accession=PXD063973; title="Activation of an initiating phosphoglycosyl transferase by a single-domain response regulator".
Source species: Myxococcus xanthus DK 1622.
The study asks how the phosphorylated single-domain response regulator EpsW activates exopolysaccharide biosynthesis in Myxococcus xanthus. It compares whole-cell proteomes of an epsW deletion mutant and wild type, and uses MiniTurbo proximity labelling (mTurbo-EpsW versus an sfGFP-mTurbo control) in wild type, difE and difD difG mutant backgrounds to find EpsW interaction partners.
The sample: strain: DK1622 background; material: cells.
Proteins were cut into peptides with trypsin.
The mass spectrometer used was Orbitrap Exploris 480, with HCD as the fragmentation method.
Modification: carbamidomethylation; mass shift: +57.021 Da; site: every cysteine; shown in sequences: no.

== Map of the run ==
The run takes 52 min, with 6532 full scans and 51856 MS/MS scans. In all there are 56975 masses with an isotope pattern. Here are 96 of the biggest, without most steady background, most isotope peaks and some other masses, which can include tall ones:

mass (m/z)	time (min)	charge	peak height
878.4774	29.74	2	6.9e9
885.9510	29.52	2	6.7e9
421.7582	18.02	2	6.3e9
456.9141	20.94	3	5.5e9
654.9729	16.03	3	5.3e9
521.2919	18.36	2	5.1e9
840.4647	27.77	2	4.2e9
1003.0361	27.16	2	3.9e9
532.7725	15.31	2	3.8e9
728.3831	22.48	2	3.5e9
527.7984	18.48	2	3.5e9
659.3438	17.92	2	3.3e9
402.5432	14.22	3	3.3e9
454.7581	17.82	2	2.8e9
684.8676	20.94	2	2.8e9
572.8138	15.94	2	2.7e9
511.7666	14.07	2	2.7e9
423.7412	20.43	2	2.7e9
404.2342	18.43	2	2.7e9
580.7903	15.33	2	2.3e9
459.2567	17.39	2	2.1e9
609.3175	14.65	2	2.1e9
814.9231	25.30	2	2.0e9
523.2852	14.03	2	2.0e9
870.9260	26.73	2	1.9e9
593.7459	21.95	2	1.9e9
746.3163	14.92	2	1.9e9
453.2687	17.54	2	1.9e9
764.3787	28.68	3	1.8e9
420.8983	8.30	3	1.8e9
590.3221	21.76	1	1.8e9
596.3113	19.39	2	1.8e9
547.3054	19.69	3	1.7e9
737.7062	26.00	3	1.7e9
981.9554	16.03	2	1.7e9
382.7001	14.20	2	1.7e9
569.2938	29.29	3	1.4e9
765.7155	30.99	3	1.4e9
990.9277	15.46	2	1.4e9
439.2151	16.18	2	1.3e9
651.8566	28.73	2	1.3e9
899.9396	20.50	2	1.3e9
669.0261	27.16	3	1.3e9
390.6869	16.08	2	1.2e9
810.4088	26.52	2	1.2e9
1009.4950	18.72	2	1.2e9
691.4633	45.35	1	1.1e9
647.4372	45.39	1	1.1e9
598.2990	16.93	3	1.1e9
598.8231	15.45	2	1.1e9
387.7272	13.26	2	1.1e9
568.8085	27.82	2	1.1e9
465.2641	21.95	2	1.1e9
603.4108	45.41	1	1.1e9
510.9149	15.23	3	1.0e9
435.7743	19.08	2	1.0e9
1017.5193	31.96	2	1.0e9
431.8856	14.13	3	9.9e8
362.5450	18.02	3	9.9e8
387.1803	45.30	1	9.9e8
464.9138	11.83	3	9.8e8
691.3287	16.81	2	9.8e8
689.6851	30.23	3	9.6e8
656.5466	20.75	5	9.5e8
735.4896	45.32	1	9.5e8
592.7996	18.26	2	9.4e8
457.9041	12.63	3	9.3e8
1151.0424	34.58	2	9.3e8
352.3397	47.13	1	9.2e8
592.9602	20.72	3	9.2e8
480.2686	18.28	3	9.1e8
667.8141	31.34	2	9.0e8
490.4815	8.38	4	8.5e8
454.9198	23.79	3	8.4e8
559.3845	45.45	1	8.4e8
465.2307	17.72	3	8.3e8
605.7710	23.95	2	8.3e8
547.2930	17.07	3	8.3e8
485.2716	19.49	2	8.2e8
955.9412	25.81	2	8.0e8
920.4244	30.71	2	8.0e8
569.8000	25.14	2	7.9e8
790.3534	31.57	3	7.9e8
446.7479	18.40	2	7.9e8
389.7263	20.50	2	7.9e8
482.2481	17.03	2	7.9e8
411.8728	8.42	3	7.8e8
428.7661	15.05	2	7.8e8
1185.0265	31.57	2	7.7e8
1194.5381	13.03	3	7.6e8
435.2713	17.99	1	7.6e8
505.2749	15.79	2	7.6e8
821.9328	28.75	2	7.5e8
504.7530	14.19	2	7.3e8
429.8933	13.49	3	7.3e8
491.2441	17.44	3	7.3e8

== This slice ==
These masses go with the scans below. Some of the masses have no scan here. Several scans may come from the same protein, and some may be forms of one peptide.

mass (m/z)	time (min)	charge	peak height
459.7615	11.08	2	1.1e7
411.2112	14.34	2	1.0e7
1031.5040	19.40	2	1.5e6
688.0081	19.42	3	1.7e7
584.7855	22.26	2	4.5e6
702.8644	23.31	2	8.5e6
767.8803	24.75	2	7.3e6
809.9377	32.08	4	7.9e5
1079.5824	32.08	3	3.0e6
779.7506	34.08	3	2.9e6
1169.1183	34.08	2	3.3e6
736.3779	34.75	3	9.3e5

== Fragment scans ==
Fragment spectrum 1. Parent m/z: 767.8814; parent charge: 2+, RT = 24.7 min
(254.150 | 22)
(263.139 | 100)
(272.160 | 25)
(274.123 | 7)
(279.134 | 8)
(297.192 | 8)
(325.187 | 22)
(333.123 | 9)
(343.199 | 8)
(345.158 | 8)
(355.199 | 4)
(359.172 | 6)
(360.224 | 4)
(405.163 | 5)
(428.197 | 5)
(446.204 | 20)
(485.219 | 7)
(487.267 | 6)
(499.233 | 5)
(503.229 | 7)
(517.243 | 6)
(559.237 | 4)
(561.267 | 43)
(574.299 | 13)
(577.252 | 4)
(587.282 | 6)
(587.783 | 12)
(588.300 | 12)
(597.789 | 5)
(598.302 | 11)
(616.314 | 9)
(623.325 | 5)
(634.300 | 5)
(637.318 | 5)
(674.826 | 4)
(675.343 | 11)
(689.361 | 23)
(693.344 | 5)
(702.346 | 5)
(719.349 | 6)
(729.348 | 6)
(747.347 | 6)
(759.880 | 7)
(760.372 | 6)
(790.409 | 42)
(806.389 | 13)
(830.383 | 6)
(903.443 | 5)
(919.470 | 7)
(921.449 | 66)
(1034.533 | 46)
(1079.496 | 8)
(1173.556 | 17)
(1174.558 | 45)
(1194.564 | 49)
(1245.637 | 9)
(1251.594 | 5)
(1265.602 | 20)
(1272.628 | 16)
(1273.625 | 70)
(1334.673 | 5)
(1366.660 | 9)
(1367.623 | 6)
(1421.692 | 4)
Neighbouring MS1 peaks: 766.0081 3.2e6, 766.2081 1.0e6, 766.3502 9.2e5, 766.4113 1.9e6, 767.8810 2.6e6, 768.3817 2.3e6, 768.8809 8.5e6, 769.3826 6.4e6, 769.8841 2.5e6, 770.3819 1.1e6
Ion assignments:
mz,ion
263.14,y2 +PF
1265.60,y11
1366.66,y12 +T
1173.56,b11
587.28,b11^2
1272.63,b12 +V
674.83,y12-H2O^2
Possible peptides:
1. APTPRPPPEDDVPF, 90%

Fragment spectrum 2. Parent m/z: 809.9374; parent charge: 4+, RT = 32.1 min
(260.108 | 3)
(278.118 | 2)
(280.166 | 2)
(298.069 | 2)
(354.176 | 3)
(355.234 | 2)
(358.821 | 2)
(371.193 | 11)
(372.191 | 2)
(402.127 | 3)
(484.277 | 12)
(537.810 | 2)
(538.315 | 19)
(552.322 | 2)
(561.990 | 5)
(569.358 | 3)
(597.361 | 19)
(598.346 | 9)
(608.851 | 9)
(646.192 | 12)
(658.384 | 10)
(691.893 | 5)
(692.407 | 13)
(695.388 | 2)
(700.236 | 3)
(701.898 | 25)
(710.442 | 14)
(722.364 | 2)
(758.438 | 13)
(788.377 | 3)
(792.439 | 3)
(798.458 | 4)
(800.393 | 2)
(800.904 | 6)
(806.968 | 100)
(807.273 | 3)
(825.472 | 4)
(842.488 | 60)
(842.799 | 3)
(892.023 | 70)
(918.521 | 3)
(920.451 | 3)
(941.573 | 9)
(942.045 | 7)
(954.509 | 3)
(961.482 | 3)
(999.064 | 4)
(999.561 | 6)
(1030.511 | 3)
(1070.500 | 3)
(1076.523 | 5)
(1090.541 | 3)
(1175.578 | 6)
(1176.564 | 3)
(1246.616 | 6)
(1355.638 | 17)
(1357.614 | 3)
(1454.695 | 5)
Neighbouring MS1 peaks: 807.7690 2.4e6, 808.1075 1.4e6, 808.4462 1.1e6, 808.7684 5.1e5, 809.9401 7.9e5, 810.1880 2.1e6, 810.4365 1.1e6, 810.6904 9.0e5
Ion assignments:
mz,ion
918.52,y10
537.81,y11^2 +R
608.85,y13^2 +AA
658.38,y14^2 +V
701.90,y15^2 +S
758.44,y16^2 +L
806.97,y17^2 +P
538.32,y17^3
842.49,y18^2 +A
561.99,y18^3
892.02,y19^2 +V
941.57,y20^2 +V
999.06,y21^2 +D
371.19,b3 +IEQ
484.28,b4 +L
597.36,b5 +L
710.44,b6 +L
825.47,b7 +D
954.51,b8 +E
1355.64,b12
1454.70,b13 +V
798.46,y17-NH3^2
355.23,int(QLL)
402.13,int(DGND)
999.56,y21^2 M+1
Possible peptides:
1. IEQLLLDEDGNDVVAPLSVAARPAAPAPAAPR, 99%

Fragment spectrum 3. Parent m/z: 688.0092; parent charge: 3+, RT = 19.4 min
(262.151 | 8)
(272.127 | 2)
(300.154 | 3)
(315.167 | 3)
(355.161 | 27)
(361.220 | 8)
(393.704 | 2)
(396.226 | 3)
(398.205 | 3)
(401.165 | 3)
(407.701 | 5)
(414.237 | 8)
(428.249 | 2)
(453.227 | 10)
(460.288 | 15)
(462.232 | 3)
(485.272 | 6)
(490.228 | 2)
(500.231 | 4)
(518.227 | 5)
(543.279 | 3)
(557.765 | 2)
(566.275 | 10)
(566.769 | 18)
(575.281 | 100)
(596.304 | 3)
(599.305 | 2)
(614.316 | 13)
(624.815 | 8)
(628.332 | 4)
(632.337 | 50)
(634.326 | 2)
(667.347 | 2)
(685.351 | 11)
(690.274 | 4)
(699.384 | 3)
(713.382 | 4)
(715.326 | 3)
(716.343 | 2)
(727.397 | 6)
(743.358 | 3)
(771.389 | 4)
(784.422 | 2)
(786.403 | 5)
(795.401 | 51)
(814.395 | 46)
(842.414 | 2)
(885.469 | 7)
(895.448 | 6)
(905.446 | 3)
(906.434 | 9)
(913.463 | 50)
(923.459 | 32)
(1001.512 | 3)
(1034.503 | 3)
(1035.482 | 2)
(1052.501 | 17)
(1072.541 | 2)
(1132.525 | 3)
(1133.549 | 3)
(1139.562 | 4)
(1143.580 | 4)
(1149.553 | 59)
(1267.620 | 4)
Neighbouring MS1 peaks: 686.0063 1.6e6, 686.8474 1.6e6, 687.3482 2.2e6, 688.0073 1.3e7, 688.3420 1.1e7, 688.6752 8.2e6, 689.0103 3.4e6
Ion assignments:
mz,ion
262.15,y2 +SR
361.22,y3 +V
460.29,y4 +V
632.34,y6 +GD
795.40,y7 +Y
398.21,y7^2
923.46,y8 +Q
462.23,y8^2
1052.50,y9 +E
1149.55,y10 +P
575.28,y10^2
624.82,y11^2 +V
315.17,b3 +ADK
414.24,b4 +V
485.27,b5 +A
614.32,b6 +E
685.35,b7 +A
814.40,b8 +E
407.70,b8^2
913.46,b9 +V
1139.56,b11 +PE
1267.62,b12 +Q
905.45,y8-H2O
906.43,y8-NH3
453.23,y8-H2O^2
1035.48,y9-NH3
1132.53,y10-NH3
566.28,y10-H2O^2
566.77,y10-NH3^2
716.34,y13-NH3^2
396.23,b4-H2O
596.30,b6-H2O
667.35,b7-H2O
895.45,b9-H2O
786.40,a8
885.47,a9
272.13,int(AEA)
300.15,int(VAE)
355.16,int(PEQ)
401.17,int(AEAE)
428.25,int(KVAE)
518.23,int(PEQY)
690.27,int(PEQYGD)
Possible peptides:
1. ADKVAEAEVPEQYGDVVSR, 99%

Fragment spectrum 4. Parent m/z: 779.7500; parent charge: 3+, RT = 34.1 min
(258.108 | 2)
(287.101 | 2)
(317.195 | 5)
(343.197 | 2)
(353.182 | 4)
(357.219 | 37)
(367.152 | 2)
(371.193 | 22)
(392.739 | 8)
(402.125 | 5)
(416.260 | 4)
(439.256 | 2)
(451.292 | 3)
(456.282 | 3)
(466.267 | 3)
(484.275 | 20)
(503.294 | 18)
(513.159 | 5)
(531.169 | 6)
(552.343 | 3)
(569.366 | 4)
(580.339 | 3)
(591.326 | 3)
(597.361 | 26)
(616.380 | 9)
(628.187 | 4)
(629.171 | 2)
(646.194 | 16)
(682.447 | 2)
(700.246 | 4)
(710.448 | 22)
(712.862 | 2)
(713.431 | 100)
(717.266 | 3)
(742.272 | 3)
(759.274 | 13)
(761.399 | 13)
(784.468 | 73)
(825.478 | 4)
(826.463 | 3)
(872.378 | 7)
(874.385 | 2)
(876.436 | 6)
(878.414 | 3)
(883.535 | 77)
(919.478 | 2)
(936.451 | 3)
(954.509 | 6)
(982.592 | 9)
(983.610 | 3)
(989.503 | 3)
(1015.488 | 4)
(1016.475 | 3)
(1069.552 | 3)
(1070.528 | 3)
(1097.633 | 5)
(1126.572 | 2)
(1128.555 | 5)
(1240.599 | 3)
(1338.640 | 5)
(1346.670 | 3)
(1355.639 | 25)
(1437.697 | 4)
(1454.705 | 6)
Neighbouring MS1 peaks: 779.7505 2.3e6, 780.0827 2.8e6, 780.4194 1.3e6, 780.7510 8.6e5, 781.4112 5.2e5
Relative to scan 2, the neutral mass is about 899.49 Da lighter. Shared peaks include that scan's b3, b4, b5, b6, b7, b8, b12 and b13. Shifted by that mass, divided by the ion's charge: scan 2's y17^2 to 357.22 (y7^2 here), y18^2 to 392.74 (y8^2 here).
Ion assignments:
mz,ion
317.20,y3 +AAR
416.26,y4 +V
503.29,y5 +S
616.38,y6 +L
713.43,y7 +P
357.22,y7^2
784.47,y8 +A
392.74,y8^2
883.54,y9 +V
982.59,y10 +V
1097.63,y11 +D
371.19,b3 +IEQ
484.28,b4 +L
597.36,b5 +L
710.45,b6 +L
825.48,b7 +D
954.51,b8 +E
1069.55,b9 +D
1126.57,b10 +G
1240.60,b11 +N
1355.64,b12 +D
1454.71,b13 +V
353.18,b3-H2O
466.27,b4-H2O
580.34,b5-NH3
1437.70,b13-NH3
343.20,a3
456.28,a4
569.37,a5
682.45,a6
258.11,int(EQ)
287.10,int(DGN)
402.13,int(DGND)
Possible peptides:
1. IEQLLLDEDGNDVVAPLSVAAR, 99%

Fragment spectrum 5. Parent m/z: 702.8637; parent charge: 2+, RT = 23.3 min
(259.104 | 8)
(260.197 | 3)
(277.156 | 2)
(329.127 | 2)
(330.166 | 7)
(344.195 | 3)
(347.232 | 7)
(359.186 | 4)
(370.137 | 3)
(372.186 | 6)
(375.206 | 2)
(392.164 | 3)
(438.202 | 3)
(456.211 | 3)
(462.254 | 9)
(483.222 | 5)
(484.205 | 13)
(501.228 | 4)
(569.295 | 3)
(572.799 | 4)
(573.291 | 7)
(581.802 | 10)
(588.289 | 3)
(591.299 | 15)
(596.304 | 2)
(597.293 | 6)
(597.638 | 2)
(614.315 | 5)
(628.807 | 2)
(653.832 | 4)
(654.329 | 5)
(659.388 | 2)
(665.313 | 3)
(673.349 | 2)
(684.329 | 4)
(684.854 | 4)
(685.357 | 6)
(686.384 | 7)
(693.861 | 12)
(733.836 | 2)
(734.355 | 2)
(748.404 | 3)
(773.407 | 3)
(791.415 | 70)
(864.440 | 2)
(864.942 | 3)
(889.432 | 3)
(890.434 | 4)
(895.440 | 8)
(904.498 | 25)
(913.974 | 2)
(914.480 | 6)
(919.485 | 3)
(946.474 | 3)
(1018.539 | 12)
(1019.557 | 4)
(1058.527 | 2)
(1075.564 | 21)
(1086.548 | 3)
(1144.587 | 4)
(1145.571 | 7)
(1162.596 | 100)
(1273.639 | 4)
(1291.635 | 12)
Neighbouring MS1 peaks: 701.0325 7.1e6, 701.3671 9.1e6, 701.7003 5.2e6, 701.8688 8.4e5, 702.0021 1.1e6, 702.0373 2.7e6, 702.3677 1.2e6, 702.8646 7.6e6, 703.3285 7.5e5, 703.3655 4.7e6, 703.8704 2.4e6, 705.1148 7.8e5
Ion assignments:
mz,ion
260.20,y2 +LK
347.23,y3 +S
462.25,y4 +D
591.30,y5 +E
791.42,y7 +SL
904.50,y8 +L
1018.54,y9 +N
1075.56,y10 +G
1162.60,y11 +S
581.80,y11^2
1291.64,y12 +E
330.17,b3 +LES
501.23,b5 +GN
614.32,b6 +L
573.29,y5-H2O
773.41,y7-H2O
1058.53,y10-NH3
1144.59,y11-H2O
1145.57,y11-NH3
572.80,y11-H2O^2
1273.64,y12-H2O
483.22,b5-H2O
484.21,b5-NH3
596.30,b6-H2O
597.29,b6-NH3
693.86,precursor-H2O^2
259.10,int(SGN)
372.19,int(SGNL)
Possible peptides:
1. LESGNLSLEDSLK, 99%

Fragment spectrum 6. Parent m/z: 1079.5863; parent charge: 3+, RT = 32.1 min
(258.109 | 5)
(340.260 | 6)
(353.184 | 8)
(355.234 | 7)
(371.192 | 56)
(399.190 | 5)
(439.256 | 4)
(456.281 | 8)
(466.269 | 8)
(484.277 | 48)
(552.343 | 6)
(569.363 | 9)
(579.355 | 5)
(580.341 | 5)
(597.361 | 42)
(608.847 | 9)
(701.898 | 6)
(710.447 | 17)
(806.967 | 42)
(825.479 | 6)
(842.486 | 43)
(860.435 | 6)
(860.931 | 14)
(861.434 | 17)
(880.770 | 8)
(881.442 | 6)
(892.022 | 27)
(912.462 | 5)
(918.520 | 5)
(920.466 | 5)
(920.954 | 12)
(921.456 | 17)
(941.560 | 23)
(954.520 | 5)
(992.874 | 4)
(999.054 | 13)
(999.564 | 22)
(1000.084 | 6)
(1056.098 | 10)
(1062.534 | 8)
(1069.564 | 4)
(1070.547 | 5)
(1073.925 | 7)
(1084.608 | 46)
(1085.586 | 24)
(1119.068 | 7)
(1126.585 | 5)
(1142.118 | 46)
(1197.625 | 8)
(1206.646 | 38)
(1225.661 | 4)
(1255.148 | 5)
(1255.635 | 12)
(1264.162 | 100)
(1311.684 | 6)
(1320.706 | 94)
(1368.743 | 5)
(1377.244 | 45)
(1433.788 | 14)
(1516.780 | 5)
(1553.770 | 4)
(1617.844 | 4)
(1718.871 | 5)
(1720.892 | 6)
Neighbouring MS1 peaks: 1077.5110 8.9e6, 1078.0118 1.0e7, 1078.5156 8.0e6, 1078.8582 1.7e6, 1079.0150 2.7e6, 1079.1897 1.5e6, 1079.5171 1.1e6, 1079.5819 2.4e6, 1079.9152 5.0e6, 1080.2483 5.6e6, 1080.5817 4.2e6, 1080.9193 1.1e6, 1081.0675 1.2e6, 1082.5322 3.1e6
The same neutral mass as scan 2, at another charge and at about the same time. Recurring here: scan 2's y10, y13^2, y15^2, y17^2, y18^2, y19^2, y20^2 and y21^2.
Ion assignments:
mz,ion
918.52,y10
608.85,y13^2 +AAR
701.90,y15^2 +SV
806.97,y17^2 +PL
842.49,y18^2 +A
892.02,y19^2 +V
941.56,y20^2 +V
999.05,y21^2 +D
1056.10,y22^2 +N
1084.61,y23^2 +G
1142.12,y24^2 +D
1206.65,y25^2 +E
1264.16,y26^2 +D
1320.71,y27^2 +L
1377.24,y28^2 +L
1433.79,y29^2 +L
371.19,b3 +IEQ
484.28,b4 +L
597.36,b5 +L
710.45,b6 +L
825.48,b7 +D
954.52,b8 +E
1126.59,b10 +DG
1553.77,b14
1197.63,y25-H2O^2
1255.15,y26-H2O^2
1255.64,y26-NH3^2
1311.68,y27-H2O^2
1368.74,y28-NH3^2
353.18,b3-H2O
466.27,b4-H2O
579.36,b5-H2O
580.34,b5-NH3
456.28,a4
1073.93,precursor-NH3^3
258.11,int(EQ)
340.26,int(LLL)
355.23,int(QLL)
Possible peptides:
1. IEQLLLDEDGNDVVAPLSVAARPAAPAPAAPR, 90%

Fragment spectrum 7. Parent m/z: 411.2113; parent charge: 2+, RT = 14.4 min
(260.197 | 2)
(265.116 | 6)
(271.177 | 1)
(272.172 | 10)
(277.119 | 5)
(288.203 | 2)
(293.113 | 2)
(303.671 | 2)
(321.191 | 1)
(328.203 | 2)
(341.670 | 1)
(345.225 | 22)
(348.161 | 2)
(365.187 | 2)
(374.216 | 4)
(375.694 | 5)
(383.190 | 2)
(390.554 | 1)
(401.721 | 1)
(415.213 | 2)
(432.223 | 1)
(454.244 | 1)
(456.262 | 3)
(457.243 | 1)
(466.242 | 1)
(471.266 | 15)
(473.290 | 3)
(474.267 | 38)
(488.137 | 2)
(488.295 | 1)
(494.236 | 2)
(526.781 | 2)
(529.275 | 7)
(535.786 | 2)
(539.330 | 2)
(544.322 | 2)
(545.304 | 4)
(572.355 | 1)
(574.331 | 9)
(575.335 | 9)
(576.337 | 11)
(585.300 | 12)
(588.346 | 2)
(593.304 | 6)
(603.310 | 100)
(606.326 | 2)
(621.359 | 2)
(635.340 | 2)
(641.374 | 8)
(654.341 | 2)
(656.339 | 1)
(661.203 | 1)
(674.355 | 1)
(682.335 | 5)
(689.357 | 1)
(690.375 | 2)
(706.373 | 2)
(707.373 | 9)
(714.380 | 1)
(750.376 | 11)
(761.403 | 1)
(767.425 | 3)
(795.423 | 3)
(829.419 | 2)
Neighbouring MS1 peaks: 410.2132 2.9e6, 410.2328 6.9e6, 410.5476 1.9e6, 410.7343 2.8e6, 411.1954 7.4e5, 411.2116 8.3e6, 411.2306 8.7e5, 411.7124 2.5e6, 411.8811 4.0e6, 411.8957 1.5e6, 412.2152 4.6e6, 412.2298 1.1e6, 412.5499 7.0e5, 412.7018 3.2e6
Ion assignments:
mz,ion
288.20,y2 +IR
345.23,y3 +G
474.27,y4 +E
603.31,y5 +E
750.38,y6 +F
375.69,y6^2
348.16,b3 +AFE
271.18,y2-NH3
328.20,y3-NH3
456.26,y4-H2O
457.24,y4-NH3
585.30,y5-H2O
277.12,int(FE)
Possible peptides:
1. AFEEGIR, 90%

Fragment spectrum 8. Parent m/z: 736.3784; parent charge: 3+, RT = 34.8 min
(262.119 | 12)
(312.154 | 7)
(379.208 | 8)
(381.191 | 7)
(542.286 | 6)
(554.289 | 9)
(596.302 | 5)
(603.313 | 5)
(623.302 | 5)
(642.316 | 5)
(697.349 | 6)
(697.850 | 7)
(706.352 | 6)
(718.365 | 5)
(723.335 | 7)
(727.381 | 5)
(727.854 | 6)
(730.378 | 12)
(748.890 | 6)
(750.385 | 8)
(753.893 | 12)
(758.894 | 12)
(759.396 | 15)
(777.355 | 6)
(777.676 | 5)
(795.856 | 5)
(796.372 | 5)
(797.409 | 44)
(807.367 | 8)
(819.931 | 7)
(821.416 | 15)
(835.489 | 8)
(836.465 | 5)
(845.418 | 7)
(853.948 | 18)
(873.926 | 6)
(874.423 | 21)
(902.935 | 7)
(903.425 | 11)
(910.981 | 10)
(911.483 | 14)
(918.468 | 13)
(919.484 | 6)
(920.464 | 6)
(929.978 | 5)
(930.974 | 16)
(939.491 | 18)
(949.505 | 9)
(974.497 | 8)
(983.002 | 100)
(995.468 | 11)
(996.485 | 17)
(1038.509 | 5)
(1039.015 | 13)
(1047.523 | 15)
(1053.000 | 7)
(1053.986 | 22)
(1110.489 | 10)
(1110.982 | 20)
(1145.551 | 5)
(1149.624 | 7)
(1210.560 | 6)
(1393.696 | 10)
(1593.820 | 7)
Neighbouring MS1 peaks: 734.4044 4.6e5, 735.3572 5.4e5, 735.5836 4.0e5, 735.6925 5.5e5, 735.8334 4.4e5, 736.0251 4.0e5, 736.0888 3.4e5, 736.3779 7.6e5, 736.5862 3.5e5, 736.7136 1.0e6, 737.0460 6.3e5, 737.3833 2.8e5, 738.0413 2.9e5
Compared with scan 5, the neutral mass is about 802.40 Da heavier. Moved by the same mass, divided by the ion's charge: that scan's y3 to 1149.62 (y10 here), y5 to 1393.70 (y12 here), y7 to 1593.82 (y14 here), y11^2 to 983.00 (y18^2 here).
Ion assignments:
mz,ion
603.31,y5
750.39,y6 +F
821.42,y7 +A
949.51,y8 +K
1149.62,y10 +SL
1393.70,y12 +ED
697.35,y12^2
753.89,y13^2 +L
1593.82,y14 +S
797.41,y14^2
853.95,y15^2 +L
910.98,y16^2 +N
939.49,y17^2 +G
983.00,y18^2 +S
1047.52,y19^2 +E
1145.55,b11
930.97,y17-NH3^2
974.50,y18-NH3^2
1038.51,y19-H2O^2
1039.02,y19-NH3^2
312.15,b3-H2O
596.30,b6-H2O
730.38,precursor-H2O^3
697.85,y12^2 M+1
911.48,y16^2 M+1
Possible peptides:
1. LESGNLSLEDSLKAFEEGIR, 99%

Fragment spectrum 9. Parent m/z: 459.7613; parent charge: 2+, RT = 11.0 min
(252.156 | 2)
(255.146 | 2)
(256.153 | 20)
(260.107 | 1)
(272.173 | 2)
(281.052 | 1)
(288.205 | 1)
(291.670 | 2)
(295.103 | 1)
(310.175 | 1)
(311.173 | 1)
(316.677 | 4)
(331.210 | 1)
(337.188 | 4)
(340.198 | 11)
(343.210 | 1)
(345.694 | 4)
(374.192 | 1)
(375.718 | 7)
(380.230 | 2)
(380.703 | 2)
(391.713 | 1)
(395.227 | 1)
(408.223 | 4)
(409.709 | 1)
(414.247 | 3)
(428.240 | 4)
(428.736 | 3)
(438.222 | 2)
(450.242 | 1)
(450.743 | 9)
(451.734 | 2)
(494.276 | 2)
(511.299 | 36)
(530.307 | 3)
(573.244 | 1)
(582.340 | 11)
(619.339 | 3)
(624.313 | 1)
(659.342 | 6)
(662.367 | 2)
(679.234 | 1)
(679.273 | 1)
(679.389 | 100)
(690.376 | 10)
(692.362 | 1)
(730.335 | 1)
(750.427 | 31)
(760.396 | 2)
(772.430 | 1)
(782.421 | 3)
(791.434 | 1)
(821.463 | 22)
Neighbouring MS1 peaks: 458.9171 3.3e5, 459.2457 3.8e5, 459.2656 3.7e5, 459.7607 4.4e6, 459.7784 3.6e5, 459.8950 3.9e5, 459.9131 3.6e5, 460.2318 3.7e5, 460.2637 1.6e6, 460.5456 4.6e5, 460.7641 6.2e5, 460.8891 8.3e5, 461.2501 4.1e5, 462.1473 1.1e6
Ion assignments:
mz,ion
272.17,y2 +PR
343.21,y3 +A
414.25,y4 +A
511.30,y5 +P
256.15,y5^2
582.34,y6 +A
291.67,y6^2
679.39,y7 +P
340.20,y7^2
750.43,y8 +A
375.72,y8^2
821.46,y9 +A
337.19,b4
408.22,b5 +A
255.15,y2-NH3
494.28,y5-NH3
662.37,y7-NH3
380.23,a5
311.17,int(AAPA)
Possible peptides:
1. PAAPAPAAPR, 99%

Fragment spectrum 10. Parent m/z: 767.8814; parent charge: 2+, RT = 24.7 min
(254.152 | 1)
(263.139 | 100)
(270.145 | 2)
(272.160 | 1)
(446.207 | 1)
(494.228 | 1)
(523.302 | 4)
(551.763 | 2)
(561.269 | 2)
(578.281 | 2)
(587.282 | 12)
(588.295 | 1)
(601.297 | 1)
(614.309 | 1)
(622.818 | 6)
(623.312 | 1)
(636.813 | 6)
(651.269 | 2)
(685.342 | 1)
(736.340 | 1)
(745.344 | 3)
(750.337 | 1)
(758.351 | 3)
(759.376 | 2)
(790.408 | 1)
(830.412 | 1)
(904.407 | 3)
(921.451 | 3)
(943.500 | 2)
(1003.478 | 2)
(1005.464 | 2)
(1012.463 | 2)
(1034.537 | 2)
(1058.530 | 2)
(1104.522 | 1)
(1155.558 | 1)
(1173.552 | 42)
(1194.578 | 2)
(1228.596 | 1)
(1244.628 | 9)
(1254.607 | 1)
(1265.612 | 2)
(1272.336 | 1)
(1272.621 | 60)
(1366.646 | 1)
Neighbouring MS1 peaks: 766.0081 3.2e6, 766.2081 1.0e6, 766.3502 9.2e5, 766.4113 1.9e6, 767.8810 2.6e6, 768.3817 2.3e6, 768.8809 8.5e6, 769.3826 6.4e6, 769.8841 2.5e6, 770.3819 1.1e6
Same precursor as scan 1 and at about the same time. Recurring here: scan 1's b11, b11^2, b12, y2, y11 and y12.
Ion assignments:
mz,ion
263.14,y2 +PF
1012.46,y9
1265.61,y11 +PR
1366.65,y12 +T
270.15,b3 +APT
523.30,b5 +PR
943.50,b9
1058.53,b10 +D
1173.55,b11 +D
587.28,b11^2
1272.62,b12 +V
636.81,b12^2
685.34,b13^2 +P
578.28,b11-H2O^2
1254.61,b12-H2O
1244.63,a12
759.38,precursor-NH3^2
Possible peptides:
1. APTPRPPPEDDVPF, 99%

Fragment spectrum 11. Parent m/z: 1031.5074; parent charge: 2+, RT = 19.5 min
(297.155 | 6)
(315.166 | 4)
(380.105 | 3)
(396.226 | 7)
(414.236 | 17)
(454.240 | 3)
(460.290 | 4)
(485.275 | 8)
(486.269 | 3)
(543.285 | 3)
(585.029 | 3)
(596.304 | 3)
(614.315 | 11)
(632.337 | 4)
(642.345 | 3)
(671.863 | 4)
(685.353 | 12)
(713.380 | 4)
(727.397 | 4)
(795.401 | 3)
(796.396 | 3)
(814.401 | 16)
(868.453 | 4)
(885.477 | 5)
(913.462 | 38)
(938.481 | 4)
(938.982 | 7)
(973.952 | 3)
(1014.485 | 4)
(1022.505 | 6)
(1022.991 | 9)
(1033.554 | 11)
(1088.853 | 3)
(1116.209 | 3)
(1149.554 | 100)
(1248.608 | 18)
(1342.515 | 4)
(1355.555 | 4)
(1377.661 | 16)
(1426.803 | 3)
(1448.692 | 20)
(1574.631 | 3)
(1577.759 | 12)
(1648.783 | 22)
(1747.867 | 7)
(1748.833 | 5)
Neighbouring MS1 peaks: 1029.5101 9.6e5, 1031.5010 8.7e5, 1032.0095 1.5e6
Same neutral mass as scan 3, in a different charge state and at about the same time. Recurring here: scan 3's b6, b7, b8, b9, y4, y6, y7 and y10.
Ion assignments:
mz,ion
460.29,y4
632.34,y6 +GD
795.40,y7 +Y
1149.55,y10 +PEQ
1248.61,y11 +V
1377.66,y12 +E
1448.69,y13 +A
1577.76,y14 +E
1648.78,y15 +A
1747.87,y16 +V
938.48,y17^2 +K
315.17,b3 +ADK
414.24,b4 +V
485.28,b5 +A
614.32,b6 +E
685.35,b7 +A
814.40,b8 +E
913.46,b9 +V
297.16,b3-H2O
396.23,b4-H2O
596.30,b6-H2O
796.40,b8-H2O
1022.51,precursor-H2O^2
1022.99,precursor-NH3^2
938.98,y17^2 M+1
Possible peptides:
1. ADKVAEAEVPEQYGDVVSR, 99%

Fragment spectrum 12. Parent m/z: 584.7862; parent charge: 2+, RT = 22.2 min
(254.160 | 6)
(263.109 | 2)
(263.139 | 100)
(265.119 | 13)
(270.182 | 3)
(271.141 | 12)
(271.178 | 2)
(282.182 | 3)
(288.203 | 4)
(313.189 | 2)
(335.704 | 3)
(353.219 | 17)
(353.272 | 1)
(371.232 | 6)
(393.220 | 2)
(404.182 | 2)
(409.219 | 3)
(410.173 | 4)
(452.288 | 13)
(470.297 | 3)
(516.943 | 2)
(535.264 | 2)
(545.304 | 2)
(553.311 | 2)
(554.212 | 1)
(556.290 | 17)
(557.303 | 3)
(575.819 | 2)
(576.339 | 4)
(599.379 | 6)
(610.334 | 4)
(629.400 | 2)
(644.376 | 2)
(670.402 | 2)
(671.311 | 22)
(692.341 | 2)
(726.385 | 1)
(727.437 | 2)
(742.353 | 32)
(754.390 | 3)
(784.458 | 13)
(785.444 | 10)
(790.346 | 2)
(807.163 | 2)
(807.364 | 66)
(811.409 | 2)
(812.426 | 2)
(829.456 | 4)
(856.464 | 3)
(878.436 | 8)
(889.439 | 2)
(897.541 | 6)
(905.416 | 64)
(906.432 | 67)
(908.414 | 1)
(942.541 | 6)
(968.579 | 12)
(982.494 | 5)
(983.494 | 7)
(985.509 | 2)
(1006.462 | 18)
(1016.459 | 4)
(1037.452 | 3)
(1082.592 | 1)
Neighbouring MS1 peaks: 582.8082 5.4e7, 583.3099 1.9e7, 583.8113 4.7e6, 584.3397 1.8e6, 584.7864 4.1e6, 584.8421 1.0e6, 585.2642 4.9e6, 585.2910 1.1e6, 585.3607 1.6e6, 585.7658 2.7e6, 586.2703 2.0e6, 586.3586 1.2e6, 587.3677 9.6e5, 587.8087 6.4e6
Ion assignments:
mz,ion
263.14,y2 +PF
254.16,b2 +RP
692.34,b6
807.36,b7 +D
404.18,b7^2
906.43,b8 +V
790.35,b7-NH3
878.44,a8
554.21,int(PPEDD)
Possible peptides:
1. RPPPEDDVPF, 35%
2. other, 65%

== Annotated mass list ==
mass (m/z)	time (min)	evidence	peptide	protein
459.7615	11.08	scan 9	PAAPAPAAPR	xseB
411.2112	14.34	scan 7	AFEEGIR	xseB
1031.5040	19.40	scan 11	ADKVAEAEVPEQYGDVVSR	xseB
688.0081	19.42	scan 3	ADKVAEAEVPEQYGDVVSR	xseB
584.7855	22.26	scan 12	RPPPEDDVPF (only a guess)	xseB, if the peptide is right
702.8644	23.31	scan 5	LESGNLSLEDSLK	xseB
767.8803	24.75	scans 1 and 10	APTPRPPPEDDVPF	xseB
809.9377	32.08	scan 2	IEQLLLDEDGNDVVAPLSVAARPAAPAPAAPR	xseB
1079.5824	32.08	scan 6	IEQLLLDEDGNDVVAPLSVAARPAAPAPAAPR	xseB
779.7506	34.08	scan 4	IEQLLLDEDGNDVVAPLSVAAR	xseB
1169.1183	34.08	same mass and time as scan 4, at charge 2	IEQLLLDEDGNDVVAPLSVAAR	xseB
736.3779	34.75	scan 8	LESGNLSLEDSLKAFEEGIR	xseB

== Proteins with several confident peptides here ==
- Scans 1, 2, 3, 4, 5, 6, 7, 8, 9, 10 and 11: 8 peptides of Exodeoxyribonuclease 7 small subunit (xseB, Q1D3G1). These scans cover residues 12-30, 38-57 and 73-118 of its 118 residues. Scan 12 may belong here too.